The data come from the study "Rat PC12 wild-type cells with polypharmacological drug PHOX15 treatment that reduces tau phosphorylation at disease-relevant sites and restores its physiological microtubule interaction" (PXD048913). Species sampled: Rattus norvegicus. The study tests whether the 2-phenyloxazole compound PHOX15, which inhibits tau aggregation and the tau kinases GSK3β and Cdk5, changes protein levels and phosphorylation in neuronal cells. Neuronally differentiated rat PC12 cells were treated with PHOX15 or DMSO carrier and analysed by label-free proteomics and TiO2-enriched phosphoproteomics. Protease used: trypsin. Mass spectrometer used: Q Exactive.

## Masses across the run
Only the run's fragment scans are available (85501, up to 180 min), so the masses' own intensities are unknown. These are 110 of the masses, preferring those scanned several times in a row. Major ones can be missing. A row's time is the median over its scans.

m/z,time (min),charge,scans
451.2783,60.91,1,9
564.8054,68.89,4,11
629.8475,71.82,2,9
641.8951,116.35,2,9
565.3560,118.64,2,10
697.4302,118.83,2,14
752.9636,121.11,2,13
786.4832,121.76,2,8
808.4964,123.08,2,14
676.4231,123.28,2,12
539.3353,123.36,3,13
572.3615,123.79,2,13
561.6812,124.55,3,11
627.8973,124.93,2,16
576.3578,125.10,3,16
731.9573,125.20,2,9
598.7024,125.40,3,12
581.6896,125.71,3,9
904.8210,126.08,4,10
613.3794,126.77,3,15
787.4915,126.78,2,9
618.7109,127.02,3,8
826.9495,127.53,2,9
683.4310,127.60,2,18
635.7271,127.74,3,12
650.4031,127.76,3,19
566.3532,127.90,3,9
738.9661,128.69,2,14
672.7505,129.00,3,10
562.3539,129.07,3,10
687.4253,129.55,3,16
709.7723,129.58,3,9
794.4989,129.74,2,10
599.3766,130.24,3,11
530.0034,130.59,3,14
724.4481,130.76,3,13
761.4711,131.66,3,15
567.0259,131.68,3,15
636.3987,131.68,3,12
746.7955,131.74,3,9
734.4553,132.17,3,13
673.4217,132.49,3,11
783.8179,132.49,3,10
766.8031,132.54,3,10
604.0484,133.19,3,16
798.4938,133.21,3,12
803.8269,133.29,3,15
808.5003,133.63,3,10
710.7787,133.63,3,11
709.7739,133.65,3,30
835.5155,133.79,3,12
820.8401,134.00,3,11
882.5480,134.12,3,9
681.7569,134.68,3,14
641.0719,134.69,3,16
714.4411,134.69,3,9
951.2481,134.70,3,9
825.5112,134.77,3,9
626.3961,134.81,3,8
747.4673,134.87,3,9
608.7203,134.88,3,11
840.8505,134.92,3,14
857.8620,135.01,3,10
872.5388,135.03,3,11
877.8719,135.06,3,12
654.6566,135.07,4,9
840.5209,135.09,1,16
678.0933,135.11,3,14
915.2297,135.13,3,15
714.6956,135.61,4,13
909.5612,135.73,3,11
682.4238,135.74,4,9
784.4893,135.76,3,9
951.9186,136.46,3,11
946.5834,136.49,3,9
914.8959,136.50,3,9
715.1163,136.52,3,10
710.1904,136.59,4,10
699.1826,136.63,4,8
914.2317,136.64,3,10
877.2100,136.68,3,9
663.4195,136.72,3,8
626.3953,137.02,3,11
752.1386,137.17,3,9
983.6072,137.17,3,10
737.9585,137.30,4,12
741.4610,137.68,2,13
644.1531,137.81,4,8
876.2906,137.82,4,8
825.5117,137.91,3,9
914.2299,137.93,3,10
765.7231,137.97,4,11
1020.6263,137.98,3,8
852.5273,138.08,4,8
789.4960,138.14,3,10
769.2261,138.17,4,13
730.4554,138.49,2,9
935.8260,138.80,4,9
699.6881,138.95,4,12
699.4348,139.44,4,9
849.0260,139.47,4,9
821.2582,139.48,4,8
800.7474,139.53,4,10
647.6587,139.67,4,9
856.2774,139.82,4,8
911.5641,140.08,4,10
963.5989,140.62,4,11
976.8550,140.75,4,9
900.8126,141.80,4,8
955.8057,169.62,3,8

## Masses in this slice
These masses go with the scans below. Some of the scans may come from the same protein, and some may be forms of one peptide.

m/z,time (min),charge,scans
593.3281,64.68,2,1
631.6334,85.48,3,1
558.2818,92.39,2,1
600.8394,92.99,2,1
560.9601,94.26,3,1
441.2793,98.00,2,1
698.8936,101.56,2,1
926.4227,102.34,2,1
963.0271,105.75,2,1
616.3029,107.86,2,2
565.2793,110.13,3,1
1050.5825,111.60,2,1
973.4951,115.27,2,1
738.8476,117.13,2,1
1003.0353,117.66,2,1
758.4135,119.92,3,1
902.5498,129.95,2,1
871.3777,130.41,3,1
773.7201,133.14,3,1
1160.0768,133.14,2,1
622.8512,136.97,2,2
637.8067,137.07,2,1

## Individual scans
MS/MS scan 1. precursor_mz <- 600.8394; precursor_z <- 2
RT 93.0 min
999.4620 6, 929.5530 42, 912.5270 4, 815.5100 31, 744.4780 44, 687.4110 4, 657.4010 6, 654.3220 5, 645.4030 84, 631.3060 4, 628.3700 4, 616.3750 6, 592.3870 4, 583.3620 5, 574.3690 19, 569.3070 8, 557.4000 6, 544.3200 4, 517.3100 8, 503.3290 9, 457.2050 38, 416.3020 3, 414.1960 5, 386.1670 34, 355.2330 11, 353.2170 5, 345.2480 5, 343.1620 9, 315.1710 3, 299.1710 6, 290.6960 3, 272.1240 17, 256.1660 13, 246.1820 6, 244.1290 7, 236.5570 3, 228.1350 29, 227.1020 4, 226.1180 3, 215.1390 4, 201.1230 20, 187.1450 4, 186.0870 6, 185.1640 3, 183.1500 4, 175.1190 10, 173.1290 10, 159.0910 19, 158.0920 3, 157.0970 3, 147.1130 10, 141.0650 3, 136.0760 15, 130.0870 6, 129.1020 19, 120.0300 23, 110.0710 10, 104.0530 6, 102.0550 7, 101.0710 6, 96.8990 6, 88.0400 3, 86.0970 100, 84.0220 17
Possible identities:
- (carb)-DINAVAASLRK, probability 0.85
Fragment ions: 86.0970 [imm. L/I], 88.0400 [imm. D], 129.1020 [y1-H2O], 130.0870 [y1-NH3], 147.1130 [y1], 158.0920 [internal NA-CO], 173.1290 [internal SL-CO], 186.0870 [internal NA], 201.1230 [internal SL], 228.1350 [internal IN], 244.1290 [a2], 272.1240 [b2], 299.1710 [internal INA], 386.1670 [b3], 416.3020 [y3], 457.2050 [b4], 503.3290 [y4], 574.3690 [y5], 645.4030 [y6], 744.4780 [y7], 815.5100 [y8], 912.5270 [y9-NH3], 929.5530 [y9]

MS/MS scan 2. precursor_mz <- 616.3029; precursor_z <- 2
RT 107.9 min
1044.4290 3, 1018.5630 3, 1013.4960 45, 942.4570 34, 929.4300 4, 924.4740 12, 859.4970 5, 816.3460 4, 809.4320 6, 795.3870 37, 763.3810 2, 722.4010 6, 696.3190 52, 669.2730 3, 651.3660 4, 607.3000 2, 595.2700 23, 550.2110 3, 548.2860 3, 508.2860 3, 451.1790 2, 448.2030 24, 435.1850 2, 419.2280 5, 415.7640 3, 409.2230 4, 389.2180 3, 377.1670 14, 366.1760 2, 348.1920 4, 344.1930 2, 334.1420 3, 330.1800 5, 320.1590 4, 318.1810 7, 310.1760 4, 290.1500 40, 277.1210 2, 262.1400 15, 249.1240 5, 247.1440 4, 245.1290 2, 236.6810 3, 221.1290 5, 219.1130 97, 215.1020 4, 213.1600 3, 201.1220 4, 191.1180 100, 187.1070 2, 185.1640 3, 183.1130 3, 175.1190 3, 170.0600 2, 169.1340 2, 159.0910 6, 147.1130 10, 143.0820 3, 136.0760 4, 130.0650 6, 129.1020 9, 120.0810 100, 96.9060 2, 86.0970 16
Possible identities:
- AFAFVTFADDK, probability 0.99
Fragment ions: 120.0810 [imm. F], 129.1020 [y1-H2O], 147.1130 [y1], 183.1130 [internal VT-H2O], 191.1180 [a2], 201.1220 [internal VT], 219.1130 [b2], 221.1290 [internal TF-CO], 247.1440 [internal FV], 249.1240 [internal TF], 262.1400 [y2], 290.1500 [b3], 318.1810 [internal AFV], 320.1590 [internal TFA], 330.1800 [internal FVT-H2O], 334.1420 [internal FAD], 348.1920 [internal FVT], 377.1670 [y3], 419.2280 [internal AFVT], 435.1850 [internal TFAD], 448.2030 [y4], 595.2700 [y5], 607.3000 [parent-H2O++], 696.3190 [y6], 795.3870 [y7], 942.4570 [y8], 1013.4960 [y9]

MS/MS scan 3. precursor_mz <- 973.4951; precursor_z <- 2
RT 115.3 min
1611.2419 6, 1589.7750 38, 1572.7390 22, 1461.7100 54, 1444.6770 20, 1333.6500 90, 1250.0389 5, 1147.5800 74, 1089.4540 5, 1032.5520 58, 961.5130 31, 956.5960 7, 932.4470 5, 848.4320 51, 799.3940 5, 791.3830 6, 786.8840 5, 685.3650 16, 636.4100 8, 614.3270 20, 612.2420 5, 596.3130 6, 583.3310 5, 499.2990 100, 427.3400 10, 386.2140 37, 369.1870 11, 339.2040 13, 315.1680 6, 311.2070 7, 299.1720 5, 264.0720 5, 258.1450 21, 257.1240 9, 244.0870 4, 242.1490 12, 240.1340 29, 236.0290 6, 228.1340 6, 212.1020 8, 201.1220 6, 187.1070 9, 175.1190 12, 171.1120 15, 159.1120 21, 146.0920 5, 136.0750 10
Possible identities:
- GLSVQQWDAIYADLPNR, probability 0.99
Fragment ions: 136.0750 [imm. Y], 159.1120 [internal SV-CO], 171.1120 [b2], 175.1190 [y1], 187.1070 [internal SV], 201.1220 [internal LS], 212.1020 [internal PN], 228.1340 [internal VQ], 240.1340 [b3-H2O], 257.1240 [internal QQ], 258.1450 [b3], 315.1680 [internal SVQ], 339.2040 [b4-H2O], 369.1870 [y3-NH3], 386.2140 [y3], 499.2990 [y4], 596.3130 [b6-NH3], 614.3270 [y5], 685.3650 [y6], 786.8840 [y13-NH3++], 848.4320 [y7], 961.5130 [y8], 1032.5520 [y9], 1147.5800 [y10], 1333.6500 [y11], 1444.6770 [y12-NH3], 1461.7100 [y12], 1572.7390 [y13-NH3], 1589.7750 [y13]

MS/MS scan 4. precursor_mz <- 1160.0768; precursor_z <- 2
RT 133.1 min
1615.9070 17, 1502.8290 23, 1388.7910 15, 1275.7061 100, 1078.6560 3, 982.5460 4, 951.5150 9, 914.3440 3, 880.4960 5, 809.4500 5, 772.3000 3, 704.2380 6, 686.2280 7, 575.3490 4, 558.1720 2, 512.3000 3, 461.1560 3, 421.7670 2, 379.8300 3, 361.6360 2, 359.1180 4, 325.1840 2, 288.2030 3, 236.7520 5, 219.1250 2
Possible identities:
- SEEDNELNLPNLAAAYSSILR, probability 0.99
Fragment ions: 288.2030 [y2], 359.1180 [internal EDN], 461.1560 [b4], 558.1720 [b5-NH3], 575.3490 [y5], 686.2280 [b6-H2O], 704.2380 [b6], 809.4500 [y7], 880.4960 [y8], 914.3440 [b8-NH3], 951.5150 [y9], 1275.7061 [y12], 1388.7910 [y13], 1502.8290 [y14], 1615.9070 [y15]

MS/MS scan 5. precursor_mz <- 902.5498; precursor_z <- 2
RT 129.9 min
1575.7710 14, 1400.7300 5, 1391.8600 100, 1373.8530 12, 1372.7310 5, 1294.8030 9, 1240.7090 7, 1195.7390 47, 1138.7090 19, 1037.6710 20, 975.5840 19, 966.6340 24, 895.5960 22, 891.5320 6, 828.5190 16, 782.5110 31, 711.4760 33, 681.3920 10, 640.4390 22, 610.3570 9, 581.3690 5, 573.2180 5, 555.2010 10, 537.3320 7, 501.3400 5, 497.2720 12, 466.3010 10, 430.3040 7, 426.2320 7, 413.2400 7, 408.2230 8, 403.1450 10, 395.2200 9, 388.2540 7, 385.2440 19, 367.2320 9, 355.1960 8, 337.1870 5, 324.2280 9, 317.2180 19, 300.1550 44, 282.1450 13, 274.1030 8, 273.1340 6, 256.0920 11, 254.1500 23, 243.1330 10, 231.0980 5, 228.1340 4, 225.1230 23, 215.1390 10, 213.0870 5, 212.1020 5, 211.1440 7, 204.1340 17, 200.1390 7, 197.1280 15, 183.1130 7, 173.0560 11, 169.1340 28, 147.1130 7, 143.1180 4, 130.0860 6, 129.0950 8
Possible identities:
- ELGLPVGTAAIAPIIAAVK, probability 0.99
Fragment ions: 130.0860 [y1-NH3], 147.1130 [y1], 169.1340 [internal PV-CO], 197.1280 [internal PV], 211.1440 [internal LP], 215.1390 [a2], 225.1230 [b2-H2O], 243.1330 [b2], 254.1500 [internal PVG], 282.1450 [b3-H2O], 300.1550 [b3], 317.2180 [y3], 324.2280 [internal PII], 355.1960 [internal PVGT], 367.2320 [internal GLPV], 385.2440 [a4], 388.2540 [y4], 413.2400 [b4], 426.2320 [internal PVGTA], 466.3010 [internal PIIAA], 497.2720 [internal PVGTAA], 501.3400 [y5], 711.4760 [y7], 782.5110 [y8], 895.5960 [y9], 966.6340 [y10], 1037.6710 [y11], 1138.7090 [y12], 1195.7390 [y13], 1294.8030 [y14], 1373.8530 [y15-H2O], 1391.8600 [y15]

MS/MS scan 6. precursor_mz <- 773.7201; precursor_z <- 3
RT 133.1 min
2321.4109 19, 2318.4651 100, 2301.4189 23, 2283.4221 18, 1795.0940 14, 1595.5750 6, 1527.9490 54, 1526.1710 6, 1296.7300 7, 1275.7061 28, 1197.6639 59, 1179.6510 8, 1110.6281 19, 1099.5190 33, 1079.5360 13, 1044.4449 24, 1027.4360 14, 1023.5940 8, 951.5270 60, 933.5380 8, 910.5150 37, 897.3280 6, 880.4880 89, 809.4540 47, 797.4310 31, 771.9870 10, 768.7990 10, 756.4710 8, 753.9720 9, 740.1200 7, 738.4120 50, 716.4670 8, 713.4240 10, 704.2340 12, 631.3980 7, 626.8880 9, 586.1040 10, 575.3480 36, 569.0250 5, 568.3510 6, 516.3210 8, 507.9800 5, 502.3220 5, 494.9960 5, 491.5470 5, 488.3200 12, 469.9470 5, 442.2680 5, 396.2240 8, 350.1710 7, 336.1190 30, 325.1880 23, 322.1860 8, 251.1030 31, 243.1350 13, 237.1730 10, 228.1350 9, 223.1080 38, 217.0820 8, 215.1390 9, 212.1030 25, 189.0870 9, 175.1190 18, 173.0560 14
The same neutral mass as scan 4, in a different charge state and at about the same time. The peaks in common include that scan's b6, y5, y7, y8, y9 and y12.
Possible identities:
- SEEDNELNLPNLAAAYSSILR, probability 0.99
Fragment ions: 175.1190 [y1], 189.0870 [a2], 217.0820 [b2], 325.1880 [internal NLP], 396.2240 [y7-H2O++], 488.3200 [y4], 575.3480 [y5], 704.2340 [b6], 738.4120 [y6], 809.4540 [y7], 880.4880 [y8], 951.5270 [y9], 1044.4449 [b9], 1275.7061 [y12]

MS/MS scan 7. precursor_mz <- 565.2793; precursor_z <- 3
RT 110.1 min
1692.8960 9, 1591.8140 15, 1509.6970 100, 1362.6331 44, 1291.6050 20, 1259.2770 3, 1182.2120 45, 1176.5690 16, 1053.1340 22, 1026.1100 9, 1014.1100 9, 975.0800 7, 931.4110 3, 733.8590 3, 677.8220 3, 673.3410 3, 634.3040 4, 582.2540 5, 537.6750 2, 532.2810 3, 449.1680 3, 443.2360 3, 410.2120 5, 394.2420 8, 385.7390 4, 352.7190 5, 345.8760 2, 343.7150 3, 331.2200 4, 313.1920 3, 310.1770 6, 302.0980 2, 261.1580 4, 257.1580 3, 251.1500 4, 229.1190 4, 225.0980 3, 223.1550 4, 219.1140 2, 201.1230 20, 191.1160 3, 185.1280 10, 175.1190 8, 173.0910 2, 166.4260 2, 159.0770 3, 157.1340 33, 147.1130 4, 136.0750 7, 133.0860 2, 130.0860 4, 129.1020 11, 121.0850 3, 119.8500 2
Possible identities:
- ALFADDIEEMVERR, probability 0.99
Fragment ions: 157.1340 [a2], 175.1190 [y1], 185.1280 [b2], 191.1160 [internal FA-CO], 201.1230 [internal DI-CO], 219.1140 [internal FA], 229.1190 [internal DI], 261.1580 [internal LF], 302.0980 [internal ADD], 331.2200 [y2], 410.2120 [y6++], 443.2360 [y3-NH3], 449.1680 [internal FADD], 673.3410 [y5-NH3], 1176.5690 [y9], 1291.6050 [y10], 1362.6331 [y11], 1509.6970 [y12]

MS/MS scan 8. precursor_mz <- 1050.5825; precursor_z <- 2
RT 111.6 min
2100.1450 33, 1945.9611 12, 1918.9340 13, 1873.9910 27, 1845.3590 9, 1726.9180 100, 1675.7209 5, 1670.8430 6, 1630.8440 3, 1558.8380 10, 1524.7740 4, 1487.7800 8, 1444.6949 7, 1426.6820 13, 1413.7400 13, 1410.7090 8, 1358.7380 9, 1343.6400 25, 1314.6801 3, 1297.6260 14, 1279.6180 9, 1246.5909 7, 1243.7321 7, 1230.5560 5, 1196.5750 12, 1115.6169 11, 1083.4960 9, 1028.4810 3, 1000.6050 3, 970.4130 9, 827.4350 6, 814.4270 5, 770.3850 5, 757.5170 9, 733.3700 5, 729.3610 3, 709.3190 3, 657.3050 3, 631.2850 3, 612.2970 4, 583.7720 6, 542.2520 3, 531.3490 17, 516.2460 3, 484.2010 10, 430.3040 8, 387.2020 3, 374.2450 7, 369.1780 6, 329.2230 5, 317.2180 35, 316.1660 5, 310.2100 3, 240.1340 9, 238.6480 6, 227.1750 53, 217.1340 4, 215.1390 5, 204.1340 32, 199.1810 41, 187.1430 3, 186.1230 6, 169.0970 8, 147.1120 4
Possible identities:
- IIFPAAEDKDQDLITIIGK, probability 0.99
Fragment ions: 147.1120 [y1], 169.0970 [internal PA], 186.1230 [y2-H2O], 187.1430 [internal IT-CO], 199.1810 [a2], 204.1340 [y2], 215.1390 [internal IT], 227.1750 [b2], 240.1340 [internal PAA], 316.1660 [internal FPA], 317.2180 [y3], 369.1780 [internal PAAE], 374.2450 [b3], 387.2020 [internal FPAA], 430.3040 [y4], 484.2010 [internal PAAED], 531.3490 [y5], 612.2970 [internal PAAEDK], 757.5170 [y7], 827.4350 [b15-NH3++], 1000.6050 [y9], 1115.6169 [y10], 1243.7321 [y11], 1343.6400 [b12], 1358.7380 [y12], 1487.7800 [y13], 1558.8380 [y14], 1670.8430 [b15], 1726.9180 [y16], 1873.9910 [y17], 2100.1450 [parent]

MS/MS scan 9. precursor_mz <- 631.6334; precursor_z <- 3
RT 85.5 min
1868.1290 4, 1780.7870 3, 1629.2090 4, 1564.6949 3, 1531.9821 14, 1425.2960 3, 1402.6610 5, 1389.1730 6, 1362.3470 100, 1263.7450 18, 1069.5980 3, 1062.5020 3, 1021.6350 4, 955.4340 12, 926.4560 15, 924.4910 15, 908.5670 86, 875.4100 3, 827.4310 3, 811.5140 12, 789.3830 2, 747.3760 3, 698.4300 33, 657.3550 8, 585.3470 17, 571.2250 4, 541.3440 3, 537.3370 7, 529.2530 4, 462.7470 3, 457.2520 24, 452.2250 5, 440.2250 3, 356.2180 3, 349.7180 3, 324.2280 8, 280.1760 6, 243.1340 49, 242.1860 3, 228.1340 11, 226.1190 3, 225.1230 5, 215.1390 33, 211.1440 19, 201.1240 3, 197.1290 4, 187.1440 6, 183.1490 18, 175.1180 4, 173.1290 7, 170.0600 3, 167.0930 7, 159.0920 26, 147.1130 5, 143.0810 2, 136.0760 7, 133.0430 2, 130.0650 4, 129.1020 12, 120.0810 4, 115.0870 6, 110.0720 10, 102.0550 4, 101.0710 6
Possible identities:
- AAWYTLTC(cam)PGDKPC(cam)PR, probability 0.90
Fragment ions: 115.0870 [a2], 133.0430 [imm. C(cam)], 136.0760 [imm. Y], 143.0810 [b2], 159.0920 [imm. W], 175.1180 [y1], 529.2530 [y4], 657.3550 [y5], 789.3830 [b7-H2O], 926.4560 [y8], 1564.6949 [y13]
Looks chimeric with: ELLPIIKPQGR (2+, m/z 632.39): 243.1340 [b2], 356.2180 [b3], 457.2520 [y4], 585.3470 [y5], 698.4300 [y6], 811.5140 [y7], 908.5670 [y8]

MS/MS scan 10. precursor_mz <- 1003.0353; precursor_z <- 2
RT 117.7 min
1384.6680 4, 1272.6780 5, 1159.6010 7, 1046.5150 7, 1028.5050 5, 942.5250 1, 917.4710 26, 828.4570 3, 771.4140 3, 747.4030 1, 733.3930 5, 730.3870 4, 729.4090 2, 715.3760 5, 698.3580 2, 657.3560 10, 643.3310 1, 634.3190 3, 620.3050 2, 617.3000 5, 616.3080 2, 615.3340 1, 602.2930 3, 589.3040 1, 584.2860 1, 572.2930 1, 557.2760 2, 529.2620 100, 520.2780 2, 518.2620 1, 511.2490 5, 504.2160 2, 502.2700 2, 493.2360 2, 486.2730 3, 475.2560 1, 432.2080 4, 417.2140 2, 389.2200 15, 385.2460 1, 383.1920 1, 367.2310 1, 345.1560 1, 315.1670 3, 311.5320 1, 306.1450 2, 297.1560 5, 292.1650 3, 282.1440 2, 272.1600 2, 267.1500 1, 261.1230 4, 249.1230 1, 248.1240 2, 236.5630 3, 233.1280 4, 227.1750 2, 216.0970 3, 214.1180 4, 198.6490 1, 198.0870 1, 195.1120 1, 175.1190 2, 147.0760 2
Possible identities:
- VNTFSALLLEPYKPPSTQ, probability 0.99
Fragment ions: 147.0760 [y1], 195.1120 [internal PP], 198.0870 [internal NT-H2O], 214.1180 [b2], 216.0970 [internal NT], 227.1750 [internal LL], 233.1280 [internal PY-CO], 248.1240 [y2], 249.1230 [internal TF], 261.1230 [internal PY], 272.1600 [internal SAL], 282.1440 [internal PPS], 292.1650 [internal YK], 297.1560 [b3-H2O], 306.1450 [internal FSA], 315.1670 [b3], 383.1920 [internal PPST], 385.2460 [internal SALL], 389.2200 [internal PYK], 432.2080 [y4], 486.2730 [internal PYKP], 511.2490 [y5-H2O], 518.2620 [internal EPYK], 529.2620 [y5], 602.2930 [b6-H2O], 620.3050 [b6], 657.3560 [y6], 715.3760 [b7-H2O], 730.3870 [b13-NH3++], 733.3930 [b7], 828.4570 [b8-H2O], 917.4710 [y8], 942.5250 [b9-NH3], 1028.5050 [y9-H2O], 1046.5150 [y9], 1159.6010 [y10], 1272.6780 [y11]

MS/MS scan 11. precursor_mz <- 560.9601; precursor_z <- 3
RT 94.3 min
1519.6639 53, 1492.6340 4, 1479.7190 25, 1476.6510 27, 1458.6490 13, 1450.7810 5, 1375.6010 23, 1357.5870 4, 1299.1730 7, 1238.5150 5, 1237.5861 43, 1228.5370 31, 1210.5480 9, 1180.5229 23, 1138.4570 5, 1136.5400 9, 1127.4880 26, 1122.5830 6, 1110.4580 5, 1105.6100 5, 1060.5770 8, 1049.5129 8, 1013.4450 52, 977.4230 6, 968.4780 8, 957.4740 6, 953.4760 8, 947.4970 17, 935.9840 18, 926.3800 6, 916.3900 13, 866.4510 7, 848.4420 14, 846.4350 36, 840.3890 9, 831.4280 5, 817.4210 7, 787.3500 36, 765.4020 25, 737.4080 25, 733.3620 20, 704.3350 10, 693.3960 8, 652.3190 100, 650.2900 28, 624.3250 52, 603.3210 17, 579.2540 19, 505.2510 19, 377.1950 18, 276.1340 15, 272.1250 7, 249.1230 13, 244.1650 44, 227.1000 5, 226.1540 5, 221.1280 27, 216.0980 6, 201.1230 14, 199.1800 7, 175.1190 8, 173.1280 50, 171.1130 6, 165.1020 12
Possible identities:
- TVTSTMLGVFREDPK, probability 0.90
Fragment ions: 173.1280 [a2], 201.1230 [b2], 226.1540 [y2-H2O], 244.1650 [y2], 947.4970 [y8], 1060.5770 [y9]
Looks chimeric with: SRGFGFITFTNPEHASDAMR (4+, m/z 561.02): 175.1190 [y1], 377.1950 [y3], 505.2510 [b5], 579.2540 [y5], 650.2900 [y6], 652.3190 [b6], 765.4020 [b7], 787.3500 [y7], 866.4510 [b8], 916.3900 [y8], 1013.4450 [y9], 1127.4880 [y10], 1228.5370 [y11], 1375.6010 [y12], 1476.6510 [y13]

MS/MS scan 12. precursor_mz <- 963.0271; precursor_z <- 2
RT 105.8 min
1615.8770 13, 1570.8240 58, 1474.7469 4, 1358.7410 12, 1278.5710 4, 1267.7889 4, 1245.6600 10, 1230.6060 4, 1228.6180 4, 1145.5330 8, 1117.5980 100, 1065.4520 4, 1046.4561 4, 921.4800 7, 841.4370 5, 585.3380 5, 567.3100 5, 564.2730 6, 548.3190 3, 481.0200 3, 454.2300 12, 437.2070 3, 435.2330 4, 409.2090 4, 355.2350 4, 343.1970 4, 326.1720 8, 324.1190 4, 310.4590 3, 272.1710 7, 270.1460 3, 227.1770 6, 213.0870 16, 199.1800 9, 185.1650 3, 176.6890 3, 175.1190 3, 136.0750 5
Possible identities:
- LLQPDLQPVSASQLYPR, probability 0.99
Fragment ions: 136.0750 [imm. Y], 175.1190 [y1], 199.1800 [a2], 213.0870 [internal PD], 227.1770 [b2], 272.1710 [y2], 326.1720 [internal PDL], 355.2350 [b3], 435.2330 [y3], 454.2300 [internal LQPD], 548.3190 [y4], 567.3100 [b5], 841.4370 [y15-NH3++], 921.4800 [y8], 1117.5980 [y10], 1245.6600 [y11], 1358.7410 [y12], 1570.8240 [y14]

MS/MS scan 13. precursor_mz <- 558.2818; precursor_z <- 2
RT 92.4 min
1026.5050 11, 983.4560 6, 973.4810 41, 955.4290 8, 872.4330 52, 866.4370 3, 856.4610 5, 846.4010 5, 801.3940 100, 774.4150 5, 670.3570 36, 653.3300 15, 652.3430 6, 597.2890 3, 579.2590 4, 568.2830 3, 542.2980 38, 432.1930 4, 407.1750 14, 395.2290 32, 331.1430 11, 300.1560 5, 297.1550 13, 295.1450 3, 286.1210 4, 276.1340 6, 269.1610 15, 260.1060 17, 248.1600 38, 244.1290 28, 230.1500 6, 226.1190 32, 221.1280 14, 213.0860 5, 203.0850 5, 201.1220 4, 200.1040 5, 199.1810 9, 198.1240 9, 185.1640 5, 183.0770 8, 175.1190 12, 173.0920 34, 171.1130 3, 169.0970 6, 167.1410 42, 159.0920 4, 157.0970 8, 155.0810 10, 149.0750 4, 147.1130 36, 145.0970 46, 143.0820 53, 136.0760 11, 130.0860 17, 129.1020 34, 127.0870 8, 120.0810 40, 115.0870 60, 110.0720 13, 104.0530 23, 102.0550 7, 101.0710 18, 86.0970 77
Possible identities:
- AATAMQFFTK, probability 0.99
Fragment ions: 101.0710 [imm. Q], 104.0530 [imm. M], 115.0870 [a2], 120.0810 [imm. F], 129.1020 [y1-H2O], 130.0860 [y1-NH3], 143.0820 [b2], 145.0970 [internal AT-CO], 147.1130 [y1], 155.0810 [internal AT-H2O], 173.0920 [internal AT], 203.0850 [internal AM], 226.1190 [b3-H2O], 230.1500 [y2-H2O], 244.1290 [b3], 248.1600 [y2], 260.1060 [internal MQ], 276.1340 [internal QF], 295.1450 [internal FF], 297.1550 [b4-H2O], 331.1430 [internal AMQ], 395.2290 [y3], 407.1750 [internal MQF], 432.1930 [internal TAMQ], 542.2980 [y4], 652.3430 [y5-H2O], 653.3300 [y5-NH3], 670.3570 [y5], 801.3940 [y6], 872.4330 [y7], 973.4810 [y8], 1026.5050 [y9-H2O]

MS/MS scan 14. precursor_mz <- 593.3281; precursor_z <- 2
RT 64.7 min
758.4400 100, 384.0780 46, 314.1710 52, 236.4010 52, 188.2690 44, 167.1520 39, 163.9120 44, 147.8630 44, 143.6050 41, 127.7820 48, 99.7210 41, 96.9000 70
Possible identities: unidentified

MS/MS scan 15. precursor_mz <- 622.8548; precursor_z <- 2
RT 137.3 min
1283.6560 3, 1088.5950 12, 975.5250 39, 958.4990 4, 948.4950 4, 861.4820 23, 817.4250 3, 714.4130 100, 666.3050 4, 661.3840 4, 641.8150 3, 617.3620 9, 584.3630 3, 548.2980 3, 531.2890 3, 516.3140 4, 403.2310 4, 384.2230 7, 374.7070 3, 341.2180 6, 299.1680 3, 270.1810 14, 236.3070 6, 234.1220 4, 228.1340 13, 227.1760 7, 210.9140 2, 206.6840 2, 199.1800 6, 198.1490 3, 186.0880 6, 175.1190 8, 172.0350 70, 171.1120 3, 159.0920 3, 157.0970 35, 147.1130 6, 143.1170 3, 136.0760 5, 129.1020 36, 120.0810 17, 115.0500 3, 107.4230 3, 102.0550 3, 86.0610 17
Possible identities:
- (carb)-LLNFPTIVER, probability 0.85
Fragment ions: 102.0550 [imm. E], 120.0810 [imm. F], 129.1020 [a1], 157.0970 [b1], 175.1190 [y1], 228.1340 [internal LN], 270.1810 [b2], 384.2230 [b3], 403.2310 [y3], 516.3140 [y4], 531.2890 [b4], 617.3620 [y5], 714.4130 [y6], 861.4820 [y7], 958.4990 [y8-NH3], 975.5250 [y8]

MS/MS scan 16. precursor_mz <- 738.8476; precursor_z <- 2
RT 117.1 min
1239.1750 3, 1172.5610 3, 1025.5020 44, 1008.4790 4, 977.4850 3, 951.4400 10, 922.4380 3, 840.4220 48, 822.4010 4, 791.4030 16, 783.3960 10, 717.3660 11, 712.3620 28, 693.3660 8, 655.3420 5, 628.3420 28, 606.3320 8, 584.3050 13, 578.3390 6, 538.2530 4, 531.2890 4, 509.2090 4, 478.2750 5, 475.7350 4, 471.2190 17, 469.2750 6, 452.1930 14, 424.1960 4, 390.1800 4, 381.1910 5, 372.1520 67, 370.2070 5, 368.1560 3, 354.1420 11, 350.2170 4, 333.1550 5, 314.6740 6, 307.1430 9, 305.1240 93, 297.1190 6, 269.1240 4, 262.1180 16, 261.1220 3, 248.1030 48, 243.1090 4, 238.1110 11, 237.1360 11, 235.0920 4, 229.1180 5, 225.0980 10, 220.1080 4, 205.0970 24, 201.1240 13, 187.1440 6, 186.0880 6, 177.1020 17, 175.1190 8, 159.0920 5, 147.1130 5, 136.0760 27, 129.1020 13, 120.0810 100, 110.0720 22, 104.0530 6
Possible identities:
- (carb)-GFGFGQGAGALVHSE, probability 0.90
Fragment ions: 110.0720 [imm. H], 120.0810 [imm. F], 177.1020 [internal FG-CO], 186.0880 [internal GQ], 205.0970 [internal FG], 220.1080 [a2], 225.0980 [internal HS], 235.0920 [y2], 237.1360 [internal VH], 243.1090 [internal GQG], 248.1030 [b2], 262.1180 [internal GFG], 305.1240 [b3], 333.1550 [internal FGQ], 350.2170 [internal LVH], 354.1420 [y3-H2O], 372.1520 [y3], 390.1800 [internal GFGQ], 424.1960 [a4], 452.1930 [b4], 471.2190 [y4], 475.7350 [y10-H2O++], 509.2090 [b5], 584.3050 [y5], 655.3420 [y6], 712.3620 [y7], 783.3960 [y8], 822.4010 [y9-H2O], 840.4220 [y9], 1008.4790 [y11-NH3], 1025.5020 [y11], 1172.5610 [y12]

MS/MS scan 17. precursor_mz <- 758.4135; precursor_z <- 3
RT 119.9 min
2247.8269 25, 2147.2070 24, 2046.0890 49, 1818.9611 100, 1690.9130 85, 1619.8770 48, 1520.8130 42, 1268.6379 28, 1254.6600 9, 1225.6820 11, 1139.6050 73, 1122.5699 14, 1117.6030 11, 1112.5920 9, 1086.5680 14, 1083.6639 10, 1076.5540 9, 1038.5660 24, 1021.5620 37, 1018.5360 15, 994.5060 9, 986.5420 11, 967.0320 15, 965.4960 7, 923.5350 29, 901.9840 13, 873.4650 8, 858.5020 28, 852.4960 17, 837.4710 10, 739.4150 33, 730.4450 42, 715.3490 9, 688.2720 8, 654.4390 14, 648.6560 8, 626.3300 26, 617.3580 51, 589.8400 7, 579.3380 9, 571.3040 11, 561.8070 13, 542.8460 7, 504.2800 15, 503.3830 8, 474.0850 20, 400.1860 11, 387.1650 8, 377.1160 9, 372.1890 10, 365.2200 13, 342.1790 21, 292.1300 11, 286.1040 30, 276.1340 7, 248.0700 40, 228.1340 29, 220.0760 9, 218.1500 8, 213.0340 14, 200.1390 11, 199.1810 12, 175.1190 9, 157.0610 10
Possible identities:
- LNNLQAVFTDLSSTDLIRPR, probability 0.90
Fragment ions: 175.1190 [y1], 200.1390 [a2], 228.1340 [b2], 342.1790 [b3], 579.3380 [y10++], 654.4390 [y5], 852.4960 [y7-H2O], 1254.6600 [y11-H2O], 1520.8130 [y13], 1619.8770 [y14], 1690.9130 [y15], 1818.9611 [y16], 2046.0890 [y18]
Looks chimeric with: SC(cam)ETDALINFFAK (2+, m/z 758.36): 218.1500 [y2], 248.0700 [b2], 365.2200 [y3], 626.3300 [y5], 739.4150 [y6], 923.5350 [y8], 1038.5660 [y9], 1139.6050 [y10]

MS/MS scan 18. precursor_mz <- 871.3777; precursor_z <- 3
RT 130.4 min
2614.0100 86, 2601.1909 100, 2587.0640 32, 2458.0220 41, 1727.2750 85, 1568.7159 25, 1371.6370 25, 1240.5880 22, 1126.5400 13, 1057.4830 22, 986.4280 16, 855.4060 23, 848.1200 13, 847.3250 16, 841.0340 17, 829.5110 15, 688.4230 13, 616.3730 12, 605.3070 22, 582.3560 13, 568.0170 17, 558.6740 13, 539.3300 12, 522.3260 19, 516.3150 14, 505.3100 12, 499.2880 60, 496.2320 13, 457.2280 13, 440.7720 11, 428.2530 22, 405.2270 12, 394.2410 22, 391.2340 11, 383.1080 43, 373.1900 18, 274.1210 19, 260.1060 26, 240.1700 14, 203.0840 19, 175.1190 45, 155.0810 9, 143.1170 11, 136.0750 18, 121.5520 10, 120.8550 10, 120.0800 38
Possible identities:
- MMQEAM(ox)SAFPGIDEAMSYAEVMR at M+1, probability 0.50
- MM(ox)QEAMSAFPGIDEAMSYAEVMR at M+1, probability 0.30
- M(ox)MQEAMSAFPGIDEAMSYAEVMR at M+1, probability 0.10
Too few site-determining ions to place the modification firmly.
Fragment ions for the first candidate: 120.0800 [imm. F], 136.0750 [imm. Y], 175.1190 [y1], 405.2270 [y3], 605.3070 [y5], 855.4060 [y7], 986.4280 [y8], 1057.4830 [y9], 1568.7159 [y14]

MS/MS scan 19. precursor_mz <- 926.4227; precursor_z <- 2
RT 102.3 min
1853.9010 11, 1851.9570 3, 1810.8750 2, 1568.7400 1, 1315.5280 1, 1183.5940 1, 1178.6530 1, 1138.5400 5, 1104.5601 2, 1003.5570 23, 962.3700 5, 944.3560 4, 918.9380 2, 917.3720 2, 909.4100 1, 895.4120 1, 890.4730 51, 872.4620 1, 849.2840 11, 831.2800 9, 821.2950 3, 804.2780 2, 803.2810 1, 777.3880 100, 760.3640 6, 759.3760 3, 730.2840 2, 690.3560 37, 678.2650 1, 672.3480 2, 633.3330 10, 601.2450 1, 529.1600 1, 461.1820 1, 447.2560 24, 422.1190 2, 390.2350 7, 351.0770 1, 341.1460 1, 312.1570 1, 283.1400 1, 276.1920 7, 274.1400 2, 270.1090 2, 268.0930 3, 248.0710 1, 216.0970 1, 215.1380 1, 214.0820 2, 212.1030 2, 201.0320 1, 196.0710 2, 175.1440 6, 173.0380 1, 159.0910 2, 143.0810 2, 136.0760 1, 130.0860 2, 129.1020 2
Possible identities:
- (ac)-ASC(cam)DRGC(cam)LLSPGEIM(ox)K, probability 0.90
Fragment ions: 129.1020 [y1-H2O], 130.0860 [y1-NH3], 248.0710 [internal SC(cam)], 672.3480 [y6-H2O], 690.3560 [y6], 759.3760 [y7-H2O], 760.3640 [y7-NH3], 777.3880 [y7], 872.4620 [y8-H2O], 890.4730 [y8], 1003.5570 [y9]

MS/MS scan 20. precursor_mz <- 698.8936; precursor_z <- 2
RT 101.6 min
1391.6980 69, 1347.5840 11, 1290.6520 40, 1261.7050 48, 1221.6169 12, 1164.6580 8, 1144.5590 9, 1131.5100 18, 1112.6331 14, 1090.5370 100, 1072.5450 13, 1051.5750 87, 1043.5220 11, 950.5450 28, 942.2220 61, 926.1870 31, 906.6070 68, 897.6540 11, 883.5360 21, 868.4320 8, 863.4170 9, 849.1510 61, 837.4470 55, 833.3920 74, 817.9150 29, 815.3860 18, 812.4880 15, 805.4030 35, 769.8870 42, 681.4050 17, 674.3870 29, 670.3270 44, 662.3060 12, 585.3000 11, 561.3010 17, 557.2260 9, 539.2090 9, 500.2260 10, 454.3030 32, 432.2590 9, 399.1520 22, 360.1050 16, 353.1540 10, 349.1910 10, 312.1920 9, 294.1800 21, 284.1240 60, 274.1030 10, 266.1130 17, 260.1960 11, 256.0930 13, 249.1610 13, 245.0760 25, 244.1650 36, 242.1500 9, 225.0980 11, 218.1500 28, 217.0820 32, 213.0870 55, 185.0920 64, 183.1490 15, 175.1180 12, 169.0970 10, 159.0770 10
Possible identities:
- (carb)-LQTQASATVPIPK, probability 0.40
Fragment ions: 244.1650 [y2], 454.3030 [y4], 585.3000 [b5], 812.4880 [y8], 1112.6331 [y11]

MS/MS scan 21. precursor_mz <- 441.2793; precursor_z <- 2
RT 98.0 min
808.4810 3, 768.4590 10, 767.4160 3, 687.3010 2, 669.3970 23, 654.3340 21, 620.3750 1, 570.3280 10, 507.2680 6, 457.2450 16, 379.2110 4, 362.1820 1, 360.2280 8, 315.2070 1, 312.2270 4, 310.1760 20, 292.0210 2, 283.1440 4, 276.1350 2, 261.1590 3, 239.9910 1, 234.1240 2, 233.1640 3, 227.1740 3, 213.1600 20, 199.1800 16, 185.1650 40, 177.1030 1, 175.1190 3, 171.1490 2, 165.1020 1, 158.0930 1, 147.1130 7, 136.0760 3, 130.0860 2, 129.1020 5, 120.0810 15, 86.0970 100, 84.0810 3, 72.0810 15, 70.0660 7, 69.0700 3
Possible identities:
- IVVLFYK, probability 0.99
Fragment ions: 72.0810 [imm. V], 84.0810 [imm. K-NH3], 86.0970 [imm. L/I], 120.0810 [imm. F], 129.1020 [y1-H2O], 130.0860 [y1-NH3], 136.0760 [imm. Y], 147.1130 [y1], 185.1650 [a2], 213.1600 [b2], 233.1640 [internal LF-CO], 261.1590 [internal LF], 310.1760 [y2], 312.2270 [b3], 360.2280 [internal VLF], 457.2450 [y3], 570.3280 [y4], 669.3970 [y5], 768.4590 [y6]

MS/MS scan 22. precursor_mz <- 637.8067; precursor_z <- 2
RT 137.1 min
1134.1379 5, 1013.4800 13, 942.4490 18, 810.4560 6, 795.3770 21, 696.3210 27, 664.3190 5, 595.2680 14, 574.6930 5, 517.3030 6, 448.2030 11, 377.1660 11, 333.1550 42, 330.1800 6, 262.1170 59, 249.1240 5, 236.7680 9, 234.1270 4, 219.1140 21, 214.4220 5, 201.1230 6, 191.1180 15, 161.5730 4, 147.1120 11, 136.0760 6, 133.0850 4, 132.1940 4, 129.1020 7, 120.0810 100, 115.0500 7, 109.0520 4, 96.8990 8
Relative to scan 2, the neutral mass is about 43.01 Da heavier. Recurring here: that scan's y1, y3, y4, y5, y6, y7 and y8. Moved by the same mass: that scan's b2 to 262.1170, b3 to 333.1550.
Possible identities:
- (carb)-AFAFVTFADDK, probability 0.85
Fragment ions: 115.0500 [b1], 120.0810 [imm. F], 129.1020 [y1-H2O], 147.1120 [y1], 191.1180 [internal FA-CO], 201.1230 [internal VT], 219.1140 [internal FA], 234.1270 [a2], 249.1240 [internal TF], 262.1170 [b2], 333.1550 [b3], 377.1660 [y3], 448.2030 [y4], 595.2680 [y5], 696.3210 [y6], 795.3770 [y7], 942.4490 [y8], 1013.4800 [b9]

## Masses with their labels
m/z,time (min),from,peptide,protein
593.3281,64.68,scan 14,not assigned,-
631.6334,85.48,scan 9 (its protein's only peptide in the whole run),AAWYTLTC(cam)PGDKPC(cam)PR,Rabepk (rests on one peptide)
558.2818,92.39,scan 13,AATAMQFFTK,Gch1
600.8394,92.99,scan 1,(carb)-DINAVAASLRK,Bzw1
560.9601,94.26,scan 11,TVTSTMLGVFREDPK,Gch1
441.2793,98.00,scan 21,IVVLFYK,Bzw1 (or a close relative)
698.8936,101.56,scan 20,(carb)-LQTQASATVPIPK (only a guess),"Hdlbp, if the peptide is right"
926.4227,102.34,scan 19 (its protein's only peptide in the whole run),(ac)-ASC(cam)DRGC(cam)LLSPGEIM(ox)K,Jade1 (rests on one peptide)
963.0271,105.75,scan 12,LLQPDLQPVSASQLYPR,Dctn4
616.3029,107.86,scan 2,AFAFVTFADDK,Tardbp
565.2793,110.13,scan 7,ALFADDIEEMVERR,Elac2
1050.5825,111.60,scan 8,IIFPAAEDKDQDLITIIGK,Hdlbp
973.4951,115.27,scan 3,GLSVQQWDAIYADLPNR,Pgm3
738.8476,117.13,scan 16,(carb)-GFGFGQGAGALVHSE,Csrp1
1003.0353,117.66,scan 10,VNTFSALLLEPYKPPSTQ,Get3
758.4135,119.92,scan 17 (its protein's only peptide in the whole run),LNNLQAVFTDLSSTDLIRPR,Dock5 (rests on one peptide)
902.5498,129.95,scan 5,ELGLPVGTAAIAPIIAAVK,Elac2
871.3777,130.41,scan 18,MMQEAM(ox)SAFPGIDEAMSYAEVMR at M+1 (site uncertain),Get3
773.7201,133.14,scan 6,SEEDNELNLPNLAAAYSSILR,Gch1
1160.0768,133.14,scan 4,SEEDNELNLPNLAAAYSSILR,Gch1
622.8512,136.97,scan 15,(carb)-LLNFPTIVER,Get3
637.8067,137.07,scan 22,(carb)-AFAFVTFADDK,Tardbp

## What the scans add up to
- Scans 1 and 21: 2 peptides of eIF5-mimic protein 2 (Bzw1, Q6P7P5). These scans cover residues 198-208 and 362-368 of its 419 residues. 1 of the peptides could also come from a close relative.
- Scans 4, 6, 11 and 13: 3 peptides of GTP cyclohydrolase 1 (Gch1, P22288). These scans cover residues 51-71, 89-98 and 216-230 of its 241 residues.
- Scans 5 and 7: 2 peptides of Zinc phosphodiesterase ELAC protein 2 (Elac2, Q8CGS5). These scans cover residues 260-278 and 768-781 of its 827 residues.
- Scans 10, 15 and 18: 3 peptides of ATPase Get3 (Get3, G3V9T7). These scans cover residues 131-153, 176-185 and 331-348 of its 348 residues.